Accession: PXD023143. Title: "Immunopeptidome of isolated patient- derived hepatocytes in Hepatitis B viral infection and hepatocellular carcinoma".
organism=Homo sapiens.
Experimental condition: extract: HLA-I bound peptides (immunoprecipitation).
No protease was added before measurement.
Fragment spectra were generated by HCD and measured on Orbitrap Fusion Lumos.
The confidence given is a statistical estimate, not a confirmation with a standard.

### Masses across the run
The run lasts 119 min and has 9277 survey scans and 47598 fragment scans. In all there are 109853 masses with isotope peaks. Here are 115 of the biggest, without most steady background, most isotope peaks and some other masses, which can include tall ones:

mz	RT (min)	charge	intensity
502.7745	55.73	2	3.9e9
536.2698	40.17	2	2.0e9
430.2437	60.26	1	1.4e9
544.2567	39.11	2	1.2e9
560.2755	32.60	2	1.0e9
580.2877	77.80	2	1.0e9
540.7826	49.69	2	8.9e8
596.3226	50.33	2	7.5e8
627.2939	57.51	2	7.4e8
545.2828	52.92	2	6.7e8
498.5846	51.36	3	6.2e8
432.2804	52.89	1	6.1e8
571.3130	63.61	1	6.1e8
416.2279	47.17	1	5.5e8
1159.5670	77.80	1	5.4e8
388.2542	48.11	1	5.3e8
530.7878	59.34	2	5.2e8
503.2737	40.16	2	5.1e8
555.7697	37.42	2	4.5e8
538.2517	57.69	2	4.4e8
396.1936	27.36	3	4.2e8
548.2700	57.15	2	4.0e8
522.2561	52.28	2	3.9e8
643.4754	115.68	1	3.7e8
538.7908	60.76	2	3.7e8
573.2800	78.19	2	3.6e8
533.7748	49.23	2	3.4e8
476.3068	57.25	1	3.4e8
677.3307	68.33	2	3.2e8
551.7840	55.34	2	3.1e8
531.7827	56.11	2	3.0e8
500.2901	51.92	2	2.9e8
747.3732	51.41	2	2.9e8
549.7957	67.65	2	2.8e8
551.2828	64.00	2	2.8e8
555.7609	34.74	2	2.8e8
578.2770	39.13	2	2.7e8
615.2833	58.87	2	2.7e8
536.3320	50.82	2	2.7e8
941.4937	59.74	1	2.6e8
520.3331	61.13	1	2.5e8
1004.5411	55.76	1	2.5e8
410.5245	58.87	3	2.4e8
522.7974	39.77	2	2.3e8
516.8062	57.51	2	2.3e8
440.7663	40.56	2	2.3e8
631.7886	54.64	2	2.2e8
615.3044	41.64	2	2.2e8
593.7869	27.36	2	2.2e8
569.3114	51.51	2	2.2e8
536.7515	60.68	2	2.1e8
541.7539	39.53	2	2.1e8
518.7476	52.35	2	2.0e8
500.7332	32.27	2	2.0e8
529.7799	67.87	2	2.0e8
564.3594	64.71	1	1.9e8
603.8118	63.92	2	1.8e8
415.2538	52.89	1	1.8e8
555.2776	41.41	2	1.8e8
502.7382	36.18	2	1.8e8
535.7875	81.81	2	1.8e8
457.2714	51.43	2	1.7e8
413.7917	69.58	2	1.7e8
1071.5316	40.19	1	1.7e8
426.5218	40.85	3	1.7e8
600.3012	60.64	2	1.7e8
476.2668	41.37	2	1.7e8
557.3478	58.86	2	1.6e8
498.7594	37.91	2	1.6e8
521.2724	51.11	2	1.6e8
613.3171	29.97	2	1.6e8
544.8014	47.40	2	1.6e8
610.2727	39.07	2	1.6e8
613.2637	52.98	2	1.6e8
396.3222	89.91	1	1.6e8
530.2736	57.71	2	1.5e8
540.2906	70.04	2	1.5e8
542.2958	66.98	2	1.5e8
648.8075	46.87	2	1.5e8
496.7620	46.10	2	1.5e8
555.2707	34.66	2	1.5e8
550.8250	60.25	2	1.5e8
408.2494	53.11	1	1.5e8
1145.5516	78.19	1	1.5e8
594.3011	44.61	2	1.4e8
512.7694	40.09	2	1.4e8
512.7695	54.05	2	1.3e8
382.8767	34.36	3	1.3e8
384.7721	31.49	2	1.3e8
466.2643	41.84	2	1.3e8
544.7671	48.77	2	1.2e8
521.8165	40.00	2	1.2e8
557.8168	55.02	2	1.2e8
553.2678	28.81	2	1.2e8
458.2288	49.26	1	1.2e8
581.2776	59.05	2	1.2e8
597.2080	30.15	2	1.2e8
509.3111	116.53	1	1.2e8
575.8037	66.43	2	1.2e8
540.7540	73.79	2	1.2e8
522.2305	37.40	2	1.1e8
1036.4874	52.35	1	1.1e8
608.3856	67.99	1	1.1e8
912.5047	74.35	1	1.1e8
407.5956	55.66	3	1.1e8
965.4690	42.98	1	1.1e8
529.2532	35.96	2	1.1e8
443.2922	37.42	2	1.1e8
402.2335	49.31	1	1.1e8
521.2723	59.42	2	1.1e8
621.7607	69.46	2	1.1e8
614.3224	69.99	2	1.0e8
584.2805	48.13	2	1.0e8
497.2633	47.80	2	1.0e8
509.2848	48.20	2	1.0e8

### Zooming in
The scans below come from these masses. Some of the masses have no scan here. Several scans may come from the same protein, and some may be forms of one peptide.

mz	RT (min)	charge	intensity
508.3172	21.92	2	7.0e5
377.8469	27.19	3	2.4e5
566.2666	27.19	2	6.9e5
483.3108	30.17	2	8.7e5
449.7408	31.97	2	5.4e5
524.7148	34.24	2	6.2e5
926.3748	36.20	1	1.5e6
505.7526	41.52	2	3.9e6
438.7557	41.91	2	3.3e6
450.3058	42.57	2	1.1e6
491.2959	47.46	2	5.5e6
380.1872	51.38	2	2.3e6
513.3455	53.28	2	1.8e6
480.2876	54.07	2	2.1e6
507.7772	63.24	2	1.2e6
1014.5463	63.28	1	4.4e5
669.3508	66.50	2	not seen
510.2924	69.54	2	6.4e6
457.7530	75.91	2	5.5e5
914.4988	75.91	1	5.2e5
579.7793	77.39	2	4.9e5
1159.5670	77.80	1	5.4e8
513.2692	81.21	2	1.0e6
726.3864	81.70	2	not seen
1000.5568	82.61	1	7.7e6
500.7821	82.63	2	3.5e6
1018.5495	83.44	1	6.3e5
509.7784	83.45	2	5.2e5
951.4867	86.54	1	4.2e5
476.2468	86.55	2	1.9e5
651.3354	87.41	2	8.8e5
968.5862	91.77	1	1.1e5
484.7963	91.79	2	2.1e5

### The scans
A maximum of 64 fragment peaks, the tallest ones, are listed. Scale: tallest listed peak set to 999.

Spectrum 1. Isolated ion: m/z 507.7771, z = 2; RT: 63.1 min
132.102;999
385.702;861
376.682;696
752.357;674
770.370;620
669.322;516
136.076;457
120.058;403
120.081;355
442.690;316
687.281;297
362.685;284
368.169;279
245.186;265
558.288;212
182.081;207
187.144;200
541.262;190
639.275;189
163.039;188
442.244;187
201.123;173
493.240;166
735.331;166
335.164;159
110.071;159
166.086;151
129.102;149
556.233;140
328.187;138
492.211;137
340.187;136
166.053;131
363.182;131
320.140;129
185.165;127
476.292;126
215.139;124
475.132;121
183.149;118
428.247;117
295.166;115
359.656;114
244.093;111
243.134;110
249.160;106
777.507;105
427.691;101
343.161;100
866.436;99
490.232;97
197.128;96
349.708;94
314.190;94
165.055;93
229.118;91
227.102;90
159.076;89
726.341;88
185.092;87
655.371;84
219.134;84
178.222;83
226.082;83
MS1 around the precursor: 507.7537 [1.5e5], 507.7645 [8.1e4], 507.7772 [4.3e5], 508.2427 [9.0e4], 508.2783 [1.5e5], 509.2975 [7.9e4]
Proposed sequence: LPESNQTLL
Confidence: probable
Also possible: none
From: Tubulin-specific chaperone D (TBCD, Q9BTW9)
Fragment assignments: 132.102 [y1] | 245.186 [y2] | 340.187 [b3] | 541.262 [b5] | 669.322 [b6] | 770.370 [b7] | 752.357 [b7-H2O] | 183.149 [a2] | 556.233 [internal PESNQ]

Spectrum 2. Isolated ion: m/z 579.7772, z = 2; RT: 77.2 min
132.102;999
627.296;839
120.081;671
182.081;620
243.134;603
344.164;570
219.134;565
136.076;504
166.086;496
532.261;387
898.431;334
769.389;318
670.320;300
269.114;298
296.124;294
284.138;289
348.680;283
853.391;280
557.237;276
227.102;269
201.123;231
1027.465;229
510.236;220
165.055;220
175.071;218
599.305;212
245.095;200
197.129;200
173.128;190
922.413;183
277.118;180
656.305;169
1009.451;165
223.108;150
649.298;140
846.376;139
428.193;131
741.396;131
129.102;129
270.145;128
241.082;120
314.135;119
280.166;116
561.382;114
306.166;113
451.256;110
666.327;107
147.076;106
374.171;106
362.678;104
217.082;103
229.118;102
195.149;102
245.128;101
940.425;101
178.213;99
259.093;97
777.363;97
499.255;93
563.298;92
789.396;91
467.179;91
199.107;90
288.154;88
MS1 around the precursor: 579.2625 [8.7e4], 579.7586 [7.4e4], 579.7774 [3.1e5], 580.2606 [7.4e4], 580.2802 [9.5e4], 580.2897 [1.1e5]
Proposed sequence: M(ox)PVPWPESSL
Confidence: confident
Also possible: none
From: Transmembrane glycoprotein NMB (GPNMB, Q14956)
Fragment assignments: 132.102 [y1] | 219.134 [y2] | 306.166 [y3] | 532.261 [y5] | 245.095 [b2] | 344.164 [b3] | 627.296 [b5] | 853.391 [b7] | 940.425 [b8] | 1027.465 [b9] | 201.123 [y2-H2O] | 288.154 [y3-H2O] | 280.166 [b3-CH4SO] | 563.298 [b5-CH4SO] | 789.396 [b7-CH4SO] | 922.413 [b8-H2O] | 1009.451 [b9-H2O] | 599.305 [a5] | 296.124 [internal PES-H2O] | 314.135 [internal PES] | 510.236 [internal PWPE]

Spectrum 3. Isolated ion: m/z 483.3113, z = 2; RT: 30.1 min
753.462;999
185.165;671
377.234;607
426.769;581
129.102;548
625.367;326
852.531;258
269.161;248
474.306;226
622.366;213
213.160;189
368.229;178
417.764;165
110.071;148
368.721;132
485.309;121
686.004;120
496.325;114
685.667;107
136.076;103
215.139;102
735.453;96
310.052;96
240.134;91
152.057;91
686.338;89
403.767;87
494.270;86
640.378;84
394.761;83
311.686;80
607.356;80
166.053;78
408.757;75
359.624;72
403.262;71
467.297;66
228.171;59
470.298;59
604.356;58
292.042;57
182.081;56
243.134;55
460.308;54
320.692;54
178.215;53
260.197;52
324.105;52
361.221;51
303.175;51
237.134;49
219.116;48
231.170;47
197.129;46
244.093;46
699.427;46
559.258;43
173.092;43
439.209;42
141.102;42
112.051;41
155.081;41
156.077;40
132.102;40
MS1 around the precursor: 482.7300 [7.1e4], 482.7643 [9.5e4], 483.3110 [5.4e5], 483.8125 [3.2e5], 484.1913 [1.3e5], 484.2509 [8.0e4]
Proposed sequence: IVKEKVHL
Confidence: confident
Also possible: none
From: Gamma-taxilin (TXLNG, Q9NUQ3)
Fragment assignments: 132.102 [y1] | 269.161 [y2] | 368.229 [y3] | 496.325 [y4] | 625.367 [y5] | 753.462 [y6] | 377.234 [y6++] | 852.531 [y7] | 426.769 [y7++] | 213.160 [b2] | 470.298 [b4] | 417.764 [b7++] | 607.356 [y5-H2O] | 735.453 [y6-H2O] | 368.721 [y6-NH3++] | 408.757 [b7-H2O++] | 185.165 [a2] | 474.306 [p-H2O++] | 228.171 [internal VK] | 237.134 [internal VH] | 485.309 [internal VKEK] | 494.270 [internal EKVH] | 110.071 [immonium H]

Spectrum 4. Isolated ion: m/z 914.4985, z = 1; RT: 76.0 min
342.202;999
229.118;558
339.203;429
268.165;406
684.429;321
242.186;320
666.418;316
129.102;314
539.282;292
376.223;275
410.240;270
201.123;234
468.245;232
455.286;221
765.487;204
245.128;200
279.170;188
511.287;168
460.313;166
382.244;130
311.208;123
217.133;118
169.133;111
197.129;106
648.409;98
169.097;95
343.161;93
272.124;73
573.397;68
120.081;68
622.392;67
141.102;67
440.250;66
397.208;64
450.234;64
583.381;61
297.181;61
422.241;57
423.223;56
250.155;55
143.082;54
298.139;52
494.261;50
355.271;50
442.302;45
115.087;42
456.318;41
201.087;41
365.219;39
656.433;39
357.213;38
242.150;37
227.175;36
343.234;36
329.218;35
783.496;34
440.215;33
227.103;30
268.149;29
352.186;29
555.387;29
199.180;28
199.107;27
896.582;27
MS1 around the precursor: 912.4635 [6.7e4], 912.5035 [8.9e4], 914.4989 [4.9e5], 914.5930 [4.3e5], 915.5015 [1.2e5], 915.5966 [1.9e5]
Proposed sequence: APVAAEPFL
Confidence: probable
Also possible: none
From: 2-oxoglutarate dehydrogenase complex component E1 (OGDH, Q02218)
Fragment assignments: 279.170 [y2] | 376.223 [y3] | 169.097 [b2] | 268.165 [b3] | 339.203 [b4] | 410.240 [b5] | 539.282 [b6] | 141.102 [a2] | 311.208 [a4] | 382.244 [a5] | 511.287 [a6] | 242.150 [internal VAA] | 272.124 [internal AAE] | 298.139 [internal AEP] | 468.245 [internal PVAAE] | 120.081 [immonium F]

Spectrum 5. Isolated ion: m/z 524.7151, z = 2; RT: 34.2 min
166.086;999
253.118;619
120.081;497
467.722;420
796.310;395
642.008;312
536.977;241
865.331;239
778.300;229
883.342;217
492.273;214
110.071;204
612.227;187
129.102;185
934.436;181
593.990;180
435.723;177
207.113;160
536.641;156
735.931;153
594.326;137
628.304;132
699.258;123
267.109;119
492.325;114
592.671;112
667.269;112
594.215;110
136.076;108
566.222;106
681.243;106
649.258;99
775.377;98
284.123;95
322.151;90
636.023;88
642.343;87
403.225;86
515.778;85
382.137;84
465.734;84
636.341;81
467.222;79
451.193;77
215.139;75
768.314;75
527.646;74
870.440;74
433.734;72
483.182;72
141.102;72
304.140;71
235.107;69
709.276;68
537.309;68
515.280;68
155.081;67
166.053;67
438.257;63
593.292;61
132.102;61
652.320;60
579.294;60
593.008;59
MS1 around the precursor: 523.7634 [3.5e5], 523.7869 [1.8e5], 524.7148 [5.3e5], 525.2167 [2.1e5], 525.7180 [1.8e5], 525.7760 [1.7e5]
Proposed sequence: SPHEDTESF
Confidence: confident
Also possible: none
From: Proton-coupled zinc antiporter SLC30A9, mitochondrial (SLC30A9, Q6PML9)
Fragment assignments: 166.086 [y1] | 253.118 [y2] | 322.151 [b3] | 451.193 [b4] | 566.222 [b5] | 667.269 [b6] | 796.310 [b7] | 883.342 [b8] | 235.107 [y2-H2O] | 304.140 [b3-H2O] | 649.258 [b6-H2O] | 778.300 [b7-H2O] | 865.331 [b8-H2O] | 768.314 [a7] | 267.109 [internal HE] | 382.137 [internal HED] | 483.182 [internal HEDT] | 709.276 [internal PHEDTE] | 110.071 [immonium H] | 120.081 [immonium F]

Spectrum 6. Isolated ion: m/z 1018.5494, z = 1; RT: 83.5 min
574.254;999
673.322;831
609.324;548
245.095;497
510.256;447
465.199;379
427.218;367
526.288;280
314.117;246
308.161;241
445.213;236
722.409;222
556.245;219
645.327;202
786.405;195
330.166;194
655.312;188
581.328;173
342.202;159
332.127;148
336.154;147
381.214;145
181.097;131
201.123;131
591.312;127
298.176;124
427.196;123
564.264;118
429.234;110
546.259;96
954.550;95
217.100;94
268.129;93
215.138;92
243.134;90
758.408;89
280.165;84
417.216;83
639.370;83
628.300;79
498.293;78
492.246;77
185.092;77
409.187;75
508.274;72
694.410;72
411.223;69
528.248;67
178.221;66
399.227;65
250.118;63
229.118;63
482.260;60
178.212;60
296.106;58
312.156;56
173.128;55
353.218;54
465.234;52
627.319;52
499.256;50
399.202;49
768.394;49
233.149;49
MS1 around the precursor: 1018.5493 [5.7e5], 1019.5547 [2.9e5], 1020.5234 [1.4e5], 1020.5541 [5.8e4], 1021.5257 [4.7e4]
Proposed sequence: M(ox)PSLEVITL
Confidence: confident
Also possible: none
From: Cilia- and flagella-associated protein 410 (CFAP410, O43822)
Fragment assignments: 233.149 [y2] | 245.095 [b2] | 332.127 [b3] | 445.213 [b4] | 574.254 [b5] | 673.322 [b6] | 786.405 [b7] | 215.138 [y2-H2O] | 181.097 [b2-CH4SO] | 268.129 [b3-CH4SO] | 381.214 [b4-CH4SO] | 427.196 [b4-H2O] | 510.256 [b5-CH4SO] | 556.245 [b5-H2O] | 609.324 [b6-CH4SO] | 655.312 [b6-H2O] | 722.409 [b7-CH4SO] | 768.394 [b7-H2O] | 217.100 [a2] | 417.216 [a4] | 546.259 [a5] | 645.327 [a6] | 758.408 [a7] | 954.550 [p-CH4SO] | 280.165 [internal PSL-H2O] | 298.176 [internal PSL] | 312.156 [internal SLE-H2O] | 330.166 [internal SLE] | 342.202 [internal LEV] | 427.218 [internal PSLE] | 429.234 [internal SLEV] | 526.288 [internal PSLEV] | 639.370 [internal PSLEVI]

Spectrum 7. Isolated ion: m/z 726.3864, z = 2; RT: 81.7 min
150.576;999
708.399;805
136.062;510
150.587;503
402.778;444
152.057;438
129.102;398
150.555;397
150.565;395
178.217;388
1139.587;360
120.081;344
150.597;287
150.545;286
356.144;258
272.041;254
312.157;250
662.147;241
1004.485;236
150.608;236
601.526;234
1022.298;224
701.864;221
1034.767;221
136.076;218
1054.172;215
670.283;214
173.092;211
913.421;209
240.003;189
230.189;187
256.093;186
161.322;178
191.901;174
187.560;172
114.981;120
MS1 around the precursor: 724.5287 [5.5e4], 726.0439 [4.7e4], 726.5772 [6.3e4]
Proposed sequence: unknown

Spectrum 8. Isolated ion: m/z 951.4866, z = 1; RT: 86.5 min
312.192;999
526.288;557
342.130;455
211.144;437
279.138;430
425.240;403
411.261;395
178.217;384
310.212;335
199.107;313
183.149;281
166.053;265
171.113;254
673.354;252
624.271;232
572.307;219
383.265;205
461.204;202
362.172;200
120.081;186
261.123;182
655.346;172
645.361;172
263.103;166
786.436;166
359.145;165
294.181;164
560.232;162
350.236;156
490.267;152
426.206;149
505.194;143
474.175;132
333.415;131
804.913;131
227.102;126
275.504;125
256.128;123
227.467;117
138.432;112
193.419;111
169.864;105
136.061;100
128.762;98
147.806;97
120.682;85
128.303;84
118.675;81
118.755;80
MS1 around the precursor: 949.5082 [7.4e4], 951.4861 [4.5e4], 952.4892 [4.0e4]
Proposed sequence: TPLVDFLM(ox)
Confidence: confident
Also possible: none
From: Transcription initiation factor TFIID subunit 10 (TAF10, Q12962)
Fragment assignments: 166.053 [y1] | 279.138 [y2] | 426.206 [y3] | 199.107 [b2] | 312.192 [b3] | 411.261 [b4] | 526.288 [b5] | 673.354 [b6] | 786.436 [b7] | 655.346 [b6-H2O] | 171.113 [a2] | 383.265 [a4] | 645.361 [a6] | 310.212 [internal PLV] | 362.172 [internal VDF] | 425.240 [internal PLVD] | 572.307 [internal PLVDF] | 120.081 [immonium F]

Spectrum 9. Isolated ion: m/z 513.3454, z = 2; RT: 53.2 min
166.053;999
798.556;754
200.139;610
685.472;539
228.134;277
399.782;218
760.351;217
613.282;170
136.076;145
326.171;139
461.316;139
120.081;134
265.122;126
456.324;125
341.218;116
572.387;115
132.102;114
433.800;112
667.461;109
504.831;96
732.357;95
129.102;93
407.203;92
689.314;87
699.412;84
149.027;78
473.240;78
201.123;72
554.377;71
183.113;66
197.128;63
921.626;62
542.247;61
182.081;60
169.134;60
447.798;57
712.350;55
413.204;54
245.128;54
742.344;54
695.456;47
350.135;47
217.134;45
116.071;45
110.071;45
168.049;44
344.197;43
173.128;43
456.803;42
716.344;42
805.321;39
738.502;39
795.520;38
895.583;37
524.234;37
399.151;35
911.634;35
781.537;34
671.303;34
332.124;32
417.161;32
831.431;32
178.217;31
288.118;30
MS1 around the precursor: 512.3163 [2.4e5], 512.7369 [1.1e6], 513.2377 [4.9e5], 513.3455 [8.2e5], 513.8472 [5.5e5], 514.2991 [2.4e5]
Proposed sequence: NLILRKGVL
Confidence: confident
Also possible: none
From: Fucose mutarotase (FUOM, A2VDF0)
Fragment assignments: 132.102 [y1] | 572.387 [y5] | 685.472 [y6] | 798.556 [y7] | 399.782 [y7++] | 911.634 [y8] | 456.324 [y8++] | 228.134 [b2] | 341.218 [b3] | 738.502 [b6] | 795.520 [b7] | 447.798 [b8++] | 781.537 [y7-NH3] | 200.139 [a2] | 504.831 [p-NH3++]

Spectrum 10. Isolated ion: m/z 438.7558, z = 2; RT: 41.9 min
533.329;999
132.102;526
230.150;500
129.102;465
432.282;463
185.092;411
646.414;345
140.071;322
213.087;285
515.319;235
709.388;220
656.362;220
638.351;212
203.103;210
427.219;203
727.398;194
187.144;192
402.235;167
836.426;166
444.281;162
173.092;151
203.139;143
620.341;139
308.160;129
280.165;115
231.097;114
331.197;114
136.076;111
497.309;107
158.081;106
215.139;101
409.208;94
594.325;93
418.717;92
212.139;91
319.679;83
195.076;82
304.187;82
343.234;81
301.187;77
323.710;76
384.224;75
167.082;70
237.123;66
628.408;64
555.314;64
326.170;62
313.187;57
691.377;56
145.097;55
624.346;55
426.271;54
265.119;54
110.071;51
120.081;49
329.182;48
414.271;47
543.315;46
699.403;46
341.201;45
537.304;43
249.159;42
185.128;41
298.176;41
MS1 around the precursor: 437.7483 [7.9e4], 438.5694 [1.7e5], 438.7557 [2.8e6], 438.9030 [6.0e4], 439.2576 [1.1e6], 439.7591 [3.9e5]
Proposed sequence: ETLTKTAL
Confidence: confident
Also possible: none
From: Unconventional myosin-Ic (MYO1C, O00159)
Fragment assignments: 132.102 [y1] | 203.139 [y2] | 304.187 [y3] | 432.282 [y4] | 533.329 [y5] | 646.414 [y6] | 323.710 [y6++] | 231.097 [b2] | 185.128 [y2-H2O] | 414.271 [y4-H2O] | 515.319 [y5-H2O] | 628.408 [y6-H2O] | 213.087 [b2-H2O] | 326.170 [b3-H2O] | 427.219 [b4-H2O] | 555.314 [b5-H2O] | 656.362 [b6-H2O] | 727.398 [b7-H2O] | 203.103 [a2] | 145.097 [internal TA-CO] | 173.092 [internal TA] | 187.144 [internal TL-CO] | 212.139 [internal TK-H2O] | 215.139 [internal TL] | 230.150 [internal TK] | 301.187 [internal KTA] | 313.187 [internal TKT-H2O] | 331.197 [internal TKT] | 343.234 [internal LTK] | 402.235 [internal TKTA] | 444.281 [internal TLTK]

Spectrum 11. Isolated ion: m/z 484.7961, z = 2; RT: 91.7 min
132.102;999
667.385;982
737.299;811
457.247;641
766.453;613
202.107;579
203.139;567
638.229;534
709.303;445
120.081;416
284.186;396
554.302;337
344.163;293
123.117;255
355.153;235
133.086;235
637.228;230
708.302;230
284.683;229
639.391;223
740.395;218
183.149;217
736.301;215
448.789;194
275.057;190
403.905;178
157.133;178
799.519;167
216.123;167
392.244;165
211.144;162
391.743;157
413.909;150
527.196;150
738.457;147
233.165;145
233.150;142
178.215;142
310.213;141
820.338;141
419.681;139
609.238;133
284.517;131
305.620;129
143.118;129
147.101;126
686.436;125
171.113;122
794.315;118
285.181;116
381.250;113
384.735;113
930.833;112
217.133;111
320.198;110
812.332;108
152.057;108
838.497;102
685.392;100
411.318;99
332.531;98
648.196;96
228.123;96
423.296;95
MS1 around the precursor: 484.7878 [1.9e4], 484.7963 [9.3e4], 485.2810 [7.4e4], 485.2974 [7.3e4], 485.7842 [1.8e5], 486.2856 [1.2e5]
Proposed sequence: LPM(ox)VPIVAL
Confidence: confident
Also possible: none
From: Bifunctional 3'-5' exonuclease/ATP-dependent helicase WRN (WRN, Q14191)
Fragment assignments: 132.102 [y1] | 203.139 [y2] | 211.144 [b2] | 457.247 [b4] | 554.302 [b5] | 667.385 [b6] | 766.453 [b7] | 183.149 [a2] | 639.391 [a6] | 738.457 [a7] | 310.213 [internal VPI] | 344.163 [internal PM(ox)V] | 381.250 [internal PIVA]

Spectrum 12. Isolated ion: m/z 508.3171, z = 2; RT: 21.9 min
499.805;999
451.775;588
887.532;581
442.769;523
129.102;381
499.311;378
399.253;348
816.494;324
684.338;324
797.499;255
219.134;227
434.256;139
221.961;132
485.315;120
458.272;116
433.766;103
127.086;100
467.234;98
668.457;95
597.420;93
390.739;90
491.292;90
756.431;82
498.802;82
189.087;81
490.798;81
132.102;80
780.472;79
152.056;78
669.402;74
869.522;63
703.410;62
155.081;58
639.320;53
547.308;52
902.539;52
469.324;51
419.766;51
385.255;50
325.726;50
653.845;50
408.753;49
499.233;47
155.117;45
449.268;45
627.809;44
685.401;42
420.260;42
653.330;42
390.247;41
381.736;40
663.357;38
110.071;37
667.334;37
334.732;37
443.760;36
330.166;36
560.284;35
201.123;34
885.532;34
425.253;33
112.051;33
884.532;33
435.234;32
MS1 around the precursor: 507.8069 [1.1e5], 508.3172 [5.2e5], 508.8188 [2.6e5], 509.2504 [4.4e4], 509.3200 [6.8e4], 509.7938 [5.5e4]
Proposed sequence: KALRKAESL
Confidence: confident
Also possible: none
From: Alanine--tRNA ligase, cytoplasmic (AARS1, P49588)
Fragment assignments: 132.102 [y1] | 219.134 [y2] | 547.308 [y5] | 703.410 [y6] | 816.494 [y7] | 408.753 [y7++] | 887.532 [y8] | 469.324 [b4] | 597.420 [b5] | 668.457 [b6] | 334.732 [b6++] | 797.499 [b7] | 399.253 [b7++] | 884.532 [b8] | 442.769 [b8++] | 201.123 [y2-H2O] | 330.166 [y3-H2O] | 685.401 [y6-H2O] | 869.522 [y8-H2O] | 325.726 [b6-H2O++] | 780.472 [b7-NH3] | 390.247 [b7-H2O++] | 390.739 [b7-NH3++] | 433.766 [b8-H2O++] | 434.256 [b8-NH3++] | 499.311 [p-H2O++] | 499.805 [p-NH3++] | 885.532 [b8 isotope]

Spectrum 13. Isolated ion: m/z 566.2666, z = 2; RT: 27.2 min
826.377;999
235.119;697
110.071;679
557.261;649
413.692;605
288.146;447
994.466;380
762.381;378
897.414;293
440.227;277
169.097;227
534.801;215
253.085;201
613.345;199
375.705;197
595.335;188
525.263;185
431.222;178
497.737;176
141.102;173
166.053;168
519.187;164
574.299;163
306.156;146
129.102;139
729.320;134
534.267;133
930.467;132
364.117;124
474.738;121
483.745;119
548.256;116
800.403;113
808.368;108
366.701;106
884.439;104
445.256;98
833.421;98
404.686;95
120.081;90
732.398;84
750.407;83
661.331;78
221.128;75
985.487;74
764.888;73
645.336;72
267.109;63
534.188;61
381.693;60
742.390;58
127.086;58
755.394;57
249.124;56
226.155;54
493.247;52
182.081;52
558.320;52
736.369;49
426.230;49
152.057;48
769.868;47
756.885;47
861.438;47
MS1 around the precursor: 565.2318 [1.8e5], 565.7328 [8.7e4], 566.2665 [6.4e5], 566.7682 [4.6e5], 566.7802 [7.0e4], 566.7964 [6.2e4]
Proposed sequence: HPAPPLHESM(ox)
Confidence: confident
Also possible: none
From: Aquaporin-7 (AQP7, O14520)
Fragment assignments: 166.053 [y1] | 253.085 [y2] | 519.187 [y4] | 729.320 [y6] | 826.377 [y7] | 413.692 [y7++] | 897.414 [y8] | 994.466 [y9] | 497.737 [y9++] | 235.119 [b2] | 306.156 [b3] | 613.345 [b6] | 750.407 [b7] | 375.705 [b7++] | 440.227 [b8++] | 483.745 [b9++] | 364.117 [y3-H2O] | 762.381 [y7-CH4SO] | 808.368 [y7-H2O] | 381.693 [y7-CH4SO++] | 404.686 [y7-H2O++] | 833.421 [y8-CH4SO] | 930.467 [y9-CH4SO] | 288.146 [b3-H2O] | 595.335 [b6-H2O] | 732.398 [b7-H2O] | 366.701 [b7-H2O++] | 861.438 [b8-H2O] | 431.222 [b8-H2O++] | 474.738 [b9-H2O++] | 534.267 [p-CH4SO++] | 557.261 [p-H2O++] | 141.102 [internal PA-CO] | 169.097 [internal PA] | 267.109 [internal HE] | 445.256 [internal PPLH] | 574.299 [internal PPLHE] | 661.331 [internal PPLHES] | 110.071 [immonium H]

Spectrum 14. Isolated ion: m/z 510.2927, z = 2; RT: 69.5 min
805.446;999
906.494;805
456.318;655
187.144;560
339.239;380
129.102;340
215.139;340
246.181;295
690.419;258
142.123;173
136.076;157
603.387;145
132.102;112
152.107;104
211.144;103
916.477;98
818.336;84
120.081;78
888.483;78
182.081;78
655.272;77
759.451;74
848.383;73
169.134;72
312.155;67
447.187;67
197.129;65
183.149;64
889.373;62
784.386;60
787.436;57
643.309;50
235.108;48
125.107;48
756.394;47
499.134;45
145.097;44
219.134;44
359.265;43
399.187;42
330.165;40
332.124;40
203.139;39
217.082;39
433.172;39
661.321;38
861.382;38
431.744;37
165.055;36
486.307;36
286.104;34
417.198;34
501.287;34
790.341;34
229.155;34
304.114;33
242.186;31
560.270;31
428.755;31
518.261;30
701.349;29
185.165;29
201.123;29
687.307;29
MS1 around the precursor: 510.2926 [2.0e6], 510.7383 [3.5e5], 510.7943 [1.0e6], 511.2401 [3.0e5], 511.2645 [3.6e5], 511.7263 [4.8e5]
Proposed sequence: LTDSFPLKV
Confidence: confident
Also possible: none
From: Alpha-tocopherol transfer protein (TTPA, P49638)
Fragment assignments: 246.181 [y2] | 359.265 [y3] | 456.318 [y4] | 603.387 [y5] | 690.419 [y6] | 805.446 [y7] | 906.494 [y8] | 215.139 [b2] | 330.165 [b3] | 417.198 [b4] | 661.321 [b6] | 229.155 [y2-NH3] | 787.436 [y7-H2O] | 888.483 [y8-H2O] | 197.129 [b2-H2O] | 312.155 [b3-H2O] | 399.187 [b4-H2O] | 643.309 [b6-H2O] | 756.394 [b7-H2O] | 187.144 [a2] | 501.287 [p-H2O++] | 183.149 [internal PL-CO] | 211.144 [internal PL] | 217.082 [internal TD] | 235.108 [internal SF] | 242.186 [internal LK] | 286.104 [internal TDS-H2O] | 304.114 [internal TDS] | 339.239 [internal PLK] | 447.187 [internal DSFP] | 486.307 [internal FPLK] | 120.081 [immonium F]

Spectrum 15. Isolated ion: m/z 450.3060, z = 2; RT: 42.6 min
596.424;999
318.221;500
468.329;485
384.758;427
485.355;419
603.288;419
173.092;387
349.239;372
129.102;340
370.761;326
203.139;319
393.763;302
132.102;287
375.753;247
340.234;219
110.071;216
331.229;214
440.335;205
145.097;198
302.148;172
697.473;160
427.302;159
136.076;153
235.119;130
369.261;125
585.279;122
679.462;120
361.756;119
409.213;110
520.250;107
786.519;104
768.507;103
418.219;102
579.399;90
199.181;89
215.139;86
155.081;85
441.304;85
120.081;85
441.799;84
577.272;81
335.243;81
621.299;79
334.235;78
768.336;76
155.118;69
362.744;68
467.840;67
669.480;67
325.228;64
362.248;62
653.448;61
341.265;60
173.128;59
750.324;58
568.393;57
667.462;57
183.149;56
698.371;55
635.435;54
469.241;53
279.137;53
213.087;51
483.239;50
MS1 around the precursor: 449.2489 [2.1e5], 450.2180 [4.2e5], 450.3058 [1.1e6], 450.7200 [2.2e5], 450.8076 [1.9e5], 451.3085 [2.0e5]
Proposed sequence: RLVVKTAL
Confidence: confident
Also possible: none
From: FH1/FH2 domain-containing protein 1 (FHOD1, Q9Y613) (or a close relative)
Fragment assignments: 132.102 [y1] | 203.139 [y2] | 369.261 [b3] | 468.329 [b4] | 596.424 [b5] | 697.473 [b6] | 349.239 [b6++] | 768.507 [b7] | 384.758 [b7++] | 579.399 [b5-NH3] | 679.462 [b6-H2O] | 340.234 [b6-H2O++] | 375.753 [b7-H2O++] | 341.265 [a3] | 440.335 [a4] | 669.480 [a6] | 441.304 [p-H2O++]

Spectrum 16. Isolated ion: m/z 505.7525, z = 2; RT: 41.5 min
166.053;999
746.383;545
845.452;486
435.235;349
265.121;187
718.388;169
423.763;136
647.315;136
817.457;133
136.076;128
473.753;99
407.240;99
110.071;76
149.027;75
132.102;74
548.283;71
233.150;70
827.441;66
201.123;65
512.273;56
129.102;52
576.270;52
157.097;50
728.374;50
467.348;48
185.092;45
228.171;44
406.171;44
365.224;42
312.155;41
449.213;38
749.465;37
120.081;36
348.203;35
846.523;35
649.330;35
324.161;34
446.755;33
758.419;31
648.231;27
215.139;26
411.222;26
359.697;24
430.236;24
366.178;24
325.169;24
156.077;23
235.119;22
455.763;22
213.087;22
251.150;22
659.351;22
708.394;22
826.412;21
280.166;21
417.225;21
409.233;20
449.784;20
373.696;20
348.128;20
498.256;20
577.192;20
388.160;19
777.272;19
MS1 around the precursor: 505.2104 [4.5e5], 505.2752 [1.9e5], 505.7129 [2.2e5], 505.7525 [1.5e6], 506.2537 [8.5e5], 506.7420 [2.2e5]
Proposed sequence: SPIHPDVVM(ox)
Confidence: confident
Also possible: none
From: Excitatory amino acid transporter 2 (SLC1A2, P43004)
Fragment assignments: 166.053 [y1] | 265.121 [y2] | 576.270 [y5] | 826.412 [y7] | 185.092 [b2] | 435.235 [b4] | 647.315 [b6] | 324.161 [b6++] | 746.383 [b7] | 373.696 [b7++] | 845.452 [b8] | 201.123 [y2-CH4SO] | 512.273 [y5-CH4SO] | 649.330 [y6-CH4SO] | 280.166 [b3-H2O] | 417.225 [b4-H2O] | 728.374 [b7-H2O] | 827.441 [b8-H2O] | 157.097 [a2] | 407.240 [a4] | 718.388 [a7] | 817.457 [a8] | 473.753 [p-CH4SO++] | 213.087 [internal PD] | 235.119 [internal HP] | 251.150 [internal IH] | 312.155 [internal PDV] | 348.203 [internal PIH] | 411.222 [internal PDVV] | 449.213 [internal HPDV] | 659.351 [internal PIHPDV] | 110.071 [immonium H]

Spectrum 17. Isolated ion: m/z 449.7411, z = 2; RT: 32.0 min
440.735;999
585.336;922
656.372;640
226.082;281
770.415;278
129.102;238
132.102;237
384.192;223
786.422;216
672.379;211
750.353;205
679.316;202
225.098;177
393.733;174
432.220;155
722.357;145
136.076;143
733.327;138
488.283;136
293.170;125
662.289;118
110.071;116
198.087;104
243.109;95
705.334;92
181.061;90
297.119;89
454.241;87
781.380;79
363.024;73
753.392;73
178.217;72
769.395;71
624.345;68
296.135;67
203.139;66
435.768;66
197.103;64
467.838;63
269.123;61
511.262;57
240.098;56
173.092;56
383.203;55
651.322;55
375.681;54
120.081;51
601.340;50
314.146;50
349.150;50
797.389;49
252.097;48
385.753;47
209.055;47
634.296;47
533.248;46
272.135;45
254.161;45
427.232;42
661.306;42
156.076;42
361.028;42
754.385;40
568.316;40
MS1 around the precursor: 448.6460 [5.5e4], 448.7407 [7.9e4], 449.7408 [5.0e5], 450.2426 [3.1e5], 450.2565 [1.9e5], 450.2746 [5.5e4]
Proposed sequence: QNAPREAL
Confidence: confident
Also possible: none
From: Copine-1 (CPNE1, Q99829)
Fragment assignments: 132.102 [y1] | 203.139 [y2] | 488.283 [y4] | 585.336 [y5] | 293.170 [y5++] | 656.372 [y6] | 770.415 [y7] | 243.109 [b2] | 314.146 [b3] | 384.192 [b7++] | 753.392 [y7-NH3] | 225.098 [b2-H2O] | 226.082 [b2-NH3] | 296.135 [b3-H2O] | 297.119 [b3-NH3] | 679.316 [b6-NH3] | 750.353 [b7-NH3] | 375.681 [b7-NH3++] | 440.735 [p-H2O++] | 254.161 [internal PR] | 383.203 [internal PRE] | 454.241 [internal APRE]

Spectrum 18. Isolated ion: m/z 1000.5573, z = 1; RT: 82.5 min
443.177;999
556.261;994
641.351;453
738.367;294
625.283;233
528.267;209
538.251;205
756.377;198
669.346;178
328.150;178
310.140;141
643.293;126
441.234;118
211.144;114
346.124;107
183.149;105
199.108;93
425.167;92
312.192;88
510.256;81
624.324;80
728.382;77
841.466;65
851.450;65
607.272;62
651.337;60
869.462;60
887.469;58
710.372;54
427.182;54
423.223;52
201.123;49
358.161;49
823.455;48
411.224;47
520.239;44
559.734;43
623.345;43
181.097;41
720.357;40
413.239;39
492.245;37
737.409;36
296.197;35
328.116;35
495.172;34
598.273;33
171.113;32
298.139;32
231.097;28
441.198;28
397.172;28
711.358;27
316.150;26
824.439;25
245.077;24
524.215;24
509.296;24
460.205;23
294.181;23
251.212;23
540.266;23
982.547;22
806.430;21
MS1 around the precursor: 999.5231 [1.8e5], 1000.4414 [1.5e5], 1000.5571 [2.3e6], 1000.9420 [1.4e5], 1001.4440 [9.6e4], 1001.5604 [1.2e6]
Proposed sequence: LPTEDISLL
Confidence: confident
Also possible: none
From: Excitatory amino acid transporter 2 (SLC1A2, P43004)
Fragment assignments: 887.469 [y8] | 211.144 [b2] | 312.192 [b3] | 441.234 [b4] | 556.261 [b5] | 669.346 [b6] | 756.377 [b7] | 869.462 [b8] | 423.223 [b4-H2O] | 538.251 [b5-H2O] | 651.337 [b6-H2O] | 738.367 [b7-H2O] | 851.450 [b8-H2O] | 183.149 [a2] | 413.239 [a4] | 528.267 [a5] | 641.351 [a6] | 728.382 [a7] | 841.466 [a8] | 982.547 [p-H2O] | 298.139 [internal DIS-H2O] | 310.140 [internal PTE-H2O] | 316.150 [internal DIS] | 328.116 [internal TED-H2O] | 328.150 [internal PTE] | 346.124 [internal TED] | 358.161 [internal EDI] | 443.177 [internal PTED] | 643.293 [internal PTEDIS]

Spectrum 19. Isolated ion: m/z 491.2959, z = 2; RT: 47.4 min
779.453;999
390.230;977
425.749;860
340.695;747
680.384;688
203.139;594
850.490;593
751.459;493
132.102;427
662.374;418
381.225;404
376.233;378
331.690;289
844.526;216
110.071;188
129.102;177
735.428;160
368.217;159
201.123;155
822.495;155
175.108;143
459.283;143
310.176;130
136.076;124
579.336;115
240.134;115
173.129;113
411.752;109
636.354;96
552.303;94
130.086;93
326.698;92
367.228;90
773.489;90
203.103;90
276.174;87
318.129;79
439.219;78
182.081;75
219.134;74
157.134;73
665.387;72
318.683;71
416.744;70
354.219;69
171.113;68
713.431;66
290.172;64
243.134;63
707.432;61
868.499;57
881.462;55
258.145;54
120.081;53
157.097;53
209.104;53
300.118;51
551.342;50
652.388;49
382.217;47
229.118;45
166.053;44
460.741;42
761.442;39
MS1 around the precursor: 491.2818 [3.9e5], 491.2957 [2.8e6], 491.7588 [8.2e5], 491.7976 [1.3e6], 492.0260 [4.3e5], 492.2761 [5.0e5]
Proposed sequence: HARTITVAL
Confidence: confident
Also possible: none
From: Alanine--tRNA ligase, cytoplasmic (AARS1, P49588)
Fragment assignments: 132.102 [y1] | 203.139 [y2] | 773.489 [y7] | 844.526 [y8] | 209.104 [b2] | 579.336 [b5] | 290.172 [b5++] | 680.384 [b6] | 340.695 [b6++] | 779.453 [b7] | 390.230 [b7++] | 850.490 [b8] | 425.749 [b8++] | 662.374 [b6-H2O] | 331.690 [b6-H2O++] | 761.442 [b7-H2O] | 381.225 [b7-H2O++] | 416.744 [b8-H2O++] | 551.342 [a5] | 652.388 [a6] | 751.459 [a7] | 822.495 [a8] | 171.113 [internal VA] | 173.129 [internal TV-CO] | 201.123 [internal TV] | 110.071 [immonium H]
Further peaks fit a co-eluting peptide: TTDIIEKY [z=2] - 182.081 [y1] | 203.103 [b2] | 310.176 [y2] | 318.129 [b3] | 439.219 [y3] | 552.303 [y4] | 665.387 [y5] | 881.462 [y7]

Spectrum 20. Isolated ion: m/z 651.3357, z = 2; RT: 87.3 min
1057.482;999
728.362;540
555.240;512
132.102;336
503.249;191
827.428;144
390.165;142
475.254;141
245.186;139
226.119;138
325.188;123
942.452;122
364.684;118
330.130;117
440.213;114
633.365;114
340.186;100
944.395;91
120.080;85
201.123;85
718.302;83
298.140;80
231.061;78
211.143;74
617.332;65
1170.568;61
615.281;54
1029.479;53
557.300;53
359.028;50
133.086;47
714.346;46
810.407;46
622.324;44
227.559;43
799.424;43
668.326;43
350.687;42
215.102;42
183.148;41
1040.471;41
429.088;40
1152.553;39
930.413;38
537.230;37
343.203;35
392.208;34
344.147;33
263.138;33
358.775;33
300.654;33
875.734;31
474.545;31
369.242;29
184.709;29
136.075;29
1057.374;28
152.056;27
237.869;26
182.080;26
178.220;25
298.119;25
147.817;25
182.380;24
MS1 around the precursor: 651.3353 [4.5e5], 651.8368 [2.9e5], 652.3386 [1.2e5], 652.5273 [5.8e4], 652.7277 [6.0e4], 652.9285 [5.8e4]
Proposed sequence: LPEYPQVDDLL
Confidence: confident
Also possible: none
From: Translation initiation factor eIF2B subunit delta (EIF2B4, Q9UI10)
Fragment assignments: 132.102 [y1] | 245.186 [y2] | 799.424 [y7] | 211.143 [b2] | 340.186 [b3] | 503.249 [b4] | 728.362 [b6] | 827.428 [b7] | 942.452 [b8] | 1057.482 [b9] | 1170.568 [b10] | 810.407 [b7-NH3] | 1152.553 [b10-H2O] | 183.148 [a2] | 475.254 [a4] | 215.102 [internal VD] | 226.119 [internal PQ] | 231.061 [internal DD] | 325.188 [internal PQV] | 330.130 [internal VDD] | 344.147 [internal DDL] | 390.165 [internal PEY] | 440.213 [internal PQVD] | 555.240 [internal PQVDD] | 615.281 [internal PEYPQ] | 668.326 [internal PQVDDL] | 714.346 [internal PEYPQV] | 136.075 [immonium Y]

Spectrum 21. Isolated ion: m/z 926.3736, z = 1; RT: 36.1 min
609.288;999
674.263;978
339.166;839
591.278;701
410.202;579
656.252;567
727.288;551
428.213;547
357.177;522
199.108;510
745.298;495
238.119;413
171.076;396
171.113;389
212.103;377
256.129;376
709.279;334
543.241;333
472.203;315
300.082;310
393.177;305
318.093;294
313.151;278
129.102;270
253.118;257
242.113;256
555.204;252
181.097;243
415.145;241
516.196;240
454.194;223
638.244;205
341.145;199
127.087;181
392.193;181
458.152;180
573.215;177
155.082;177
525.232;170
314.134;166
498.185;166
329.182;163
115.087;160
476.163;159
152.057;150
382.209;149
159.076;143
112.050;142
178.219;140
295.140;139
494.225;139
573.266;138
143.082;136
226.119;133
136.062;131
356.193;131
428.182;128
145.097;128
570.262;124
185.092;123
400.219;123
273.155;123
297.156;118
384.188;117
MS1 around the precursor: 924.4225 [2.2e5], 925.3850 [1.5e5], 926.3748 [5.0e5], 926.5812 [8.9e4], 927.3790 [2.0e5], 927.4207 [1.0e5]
Proposed sequence: DSDPTGTAY
Confidence: confident
Also possible: none
From: Sulfite oxidase, mitochondrial (SUOX, P51687)
Fragment assignments: 253.118 [y2] | 609.288 [y6] | 318.093 [b3] | 415.145 [b4] | 516.196 [b5] | 573.215 [b6] | 674.263 [b7] | 745.298 [b8] | 393.177 [y4-H2O] | 494.225 [y5-H2O] | 591.278 [y6-H2O] | 498.185 [b5-H2O] | 555.204 [b6-H2O] | 656.252 [b7-H2O] | 727.288 [b8-H2O] | 238.119 [internal PTG-H2O] | 256.129 [internal PTG] | 314.134 [internal DPT] | 357.177 [internal PTGT] | 428.213 [internal PTGTA]

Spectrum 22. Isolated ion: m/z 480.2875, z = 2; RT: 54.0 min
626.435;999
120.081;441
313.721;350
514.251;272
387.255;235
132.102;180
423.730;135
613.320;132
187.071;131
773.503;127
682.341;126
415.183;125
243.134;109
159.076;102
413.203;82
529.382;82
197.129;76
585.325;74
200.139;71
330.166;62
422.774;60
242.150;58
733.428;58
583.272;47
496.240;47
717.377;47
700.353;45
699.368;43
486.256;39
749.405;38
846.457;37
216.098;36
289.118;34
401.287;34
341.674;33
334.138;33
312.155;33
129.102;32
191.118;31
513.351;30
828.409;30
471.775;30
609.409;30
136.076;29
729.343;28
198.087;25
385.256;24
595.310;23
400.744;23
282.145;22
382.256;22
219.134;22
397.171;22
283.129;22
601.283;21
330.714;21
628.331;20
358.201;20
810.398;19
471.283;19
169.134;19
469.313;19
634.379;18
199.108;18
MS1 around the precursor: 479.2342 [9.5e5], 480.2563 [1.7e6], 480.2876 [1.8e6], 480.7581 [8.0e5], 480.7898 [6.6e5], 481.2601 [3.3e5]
Proposed sequence: DAFPKRIL
Confidence: probable
Also possible: none
From: Zinc finger protein 195 (ZNF195, O14628)
Fragment assignments: 132.102 [y1] | 401.287 [y3] | 529.382 [y4] | 626.435 [y5] | 313.721 [y5++] | 773.503 [y6] | 387.255 [y6++] | 422.774 [y7++] | 187.071 [b2] | 334.138 [b3] | 358.201 [b6++] | 609.409 [y5-NH3] | 159.076 [a2] | 471.283 [p-H2O++] | 471.775 [p-NH3++] | 382.256 [internal PKR] | 120.081 [immonium F]
Further peaks fit a co-eluting peptide: IPDSSKISL [z=2] - 219.134 [y2] | 413.203 [b4] | 628.331 [b6] | 634.379 [y6] | 749.405 [y7] | 846.457 [y8]

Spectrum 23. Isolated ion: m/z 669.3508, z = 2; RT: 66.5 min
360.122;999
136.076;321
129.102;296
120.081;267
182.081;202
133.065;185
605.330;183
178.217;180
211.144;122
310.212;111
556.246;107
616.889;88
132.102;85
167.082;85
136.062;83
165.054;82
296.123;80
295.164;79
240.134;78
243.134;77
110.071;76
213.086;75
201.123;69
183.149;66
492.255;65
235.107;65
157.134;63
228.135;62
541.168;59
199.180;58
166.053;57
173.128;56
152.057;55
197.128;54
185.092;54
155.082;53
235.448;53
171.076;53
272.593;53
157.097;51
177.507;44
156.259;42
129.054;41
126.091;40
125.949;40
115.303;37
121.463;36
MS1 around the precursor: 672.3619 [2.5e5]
Proposed sequence: no confident match

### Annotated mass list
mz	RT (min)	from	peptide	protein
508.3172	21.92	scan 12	KALRKAESL	AARS1
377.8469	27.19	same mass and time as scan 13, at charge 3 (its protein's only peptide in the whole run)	HPAPPLHESM(ox)	AQP7 (rests on one peptide)
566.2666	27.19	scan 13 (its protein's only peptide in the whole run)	HPAPPLHESM(ox)	AQP7 (rests on one peptide)
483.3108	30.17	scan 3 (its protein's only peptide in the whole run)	IVKEKVHL	TXLNG (rests on one peptide)
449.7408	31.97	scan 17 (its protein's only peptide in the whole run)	QNAPREAL	CPNE1 (rests on one peptide)
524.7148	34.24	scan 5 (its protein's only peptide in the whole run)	SPHEDTESF	SLC30A9 (rests on one peptide)
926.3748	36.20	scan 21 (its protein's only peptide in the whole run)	DSDPTGTAY	SUOX (rests on one peptide)
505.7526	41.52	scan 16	SPIHPDVVM(ox)	SLC1A2
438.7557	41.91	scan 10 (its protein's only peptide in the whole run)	ETLTKTAL	MYO1C (rests on one peptide)
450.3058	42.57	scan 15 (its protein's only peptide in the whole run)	RLVVKTAL	FHOD1 (or a close relative) (rests on one peptide)
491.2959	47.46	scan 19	HARTITVAL	AARS1
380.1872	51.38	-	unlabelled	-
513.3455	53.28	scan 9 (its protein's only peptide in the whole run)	NLILRKGVL	FUOM (rests on one peptide)
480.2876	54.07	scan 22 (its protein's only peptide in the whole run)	DAFPKRIL	ZNF195 (rests on one peptide)
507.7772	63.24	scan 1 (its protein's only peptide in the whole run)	LPESNQTLL	TBCD (rests on one peptide)
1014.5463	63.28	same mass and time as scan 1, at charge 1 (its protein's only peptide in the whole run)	LPESNQTLL	TBCD (rests on one peptide)
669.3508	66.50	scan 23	unlabelled	-
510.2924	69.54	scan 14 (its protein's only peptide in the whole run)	LTDSFPLKV	TTPA (rests on one peptide)
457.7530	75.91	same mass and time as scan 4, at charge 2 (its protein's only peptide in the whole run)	APVAAEPFL	OGDH (rests on one peptide)
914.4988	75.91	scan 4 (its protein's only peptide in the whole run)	APVAAEPFL	OGDH (rests on one peptide)
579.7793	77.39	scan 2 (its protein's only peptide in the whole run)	M(ox)PVPWPESSL	GPNMB (rests on one peptide)
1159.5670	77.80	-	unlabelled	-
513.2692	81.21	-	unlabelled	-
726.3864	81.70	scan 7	unlabelled	-
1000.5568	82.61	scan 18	LPTEDISLL	SLC1A2
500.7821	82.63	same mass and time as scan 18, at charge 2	LPTEDISLL	SLC1A2
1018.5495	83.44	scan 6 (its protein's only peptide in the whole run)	M(ox)PSLEVITL	CFAP410 (rests on one peptide)
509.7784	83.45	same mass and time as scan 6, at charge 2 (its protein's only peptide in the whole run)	M(ox)PSLEVITL	CFAP410 (rests on one peptide)
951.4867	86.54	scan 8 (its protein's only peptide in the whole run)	TPLVDFLM(ox)	TAF10 (rests on one peptide)
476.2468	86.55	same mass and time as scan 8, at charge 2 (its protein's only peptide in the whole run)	TPLVDFLM(ox)	TAF10 (rests on one peptide)
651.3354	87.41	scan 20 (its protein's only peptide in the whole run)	LPEYPQVDDLL	EIF2B4 (rests on one peptide)
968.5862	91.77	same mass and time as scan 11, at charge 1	LPM(ox)VPIVAL	WRN
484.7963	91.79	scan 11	LPM(ox)VPIVAL	WRN

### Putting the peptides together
- Scans 12 and 19: 2 peptides of Alanine--tRNA ligase, cytoplasmic (AARS1, P49588). These scans cover residues 301-309 and 762-770 of its 968 residues.
- Scans 16 and 18: 2 peptides of Excitatory amino acid transporter 2 (SLC1A2, P43004). These scans cover residues 68-76 and 459-467 of its 574 residues.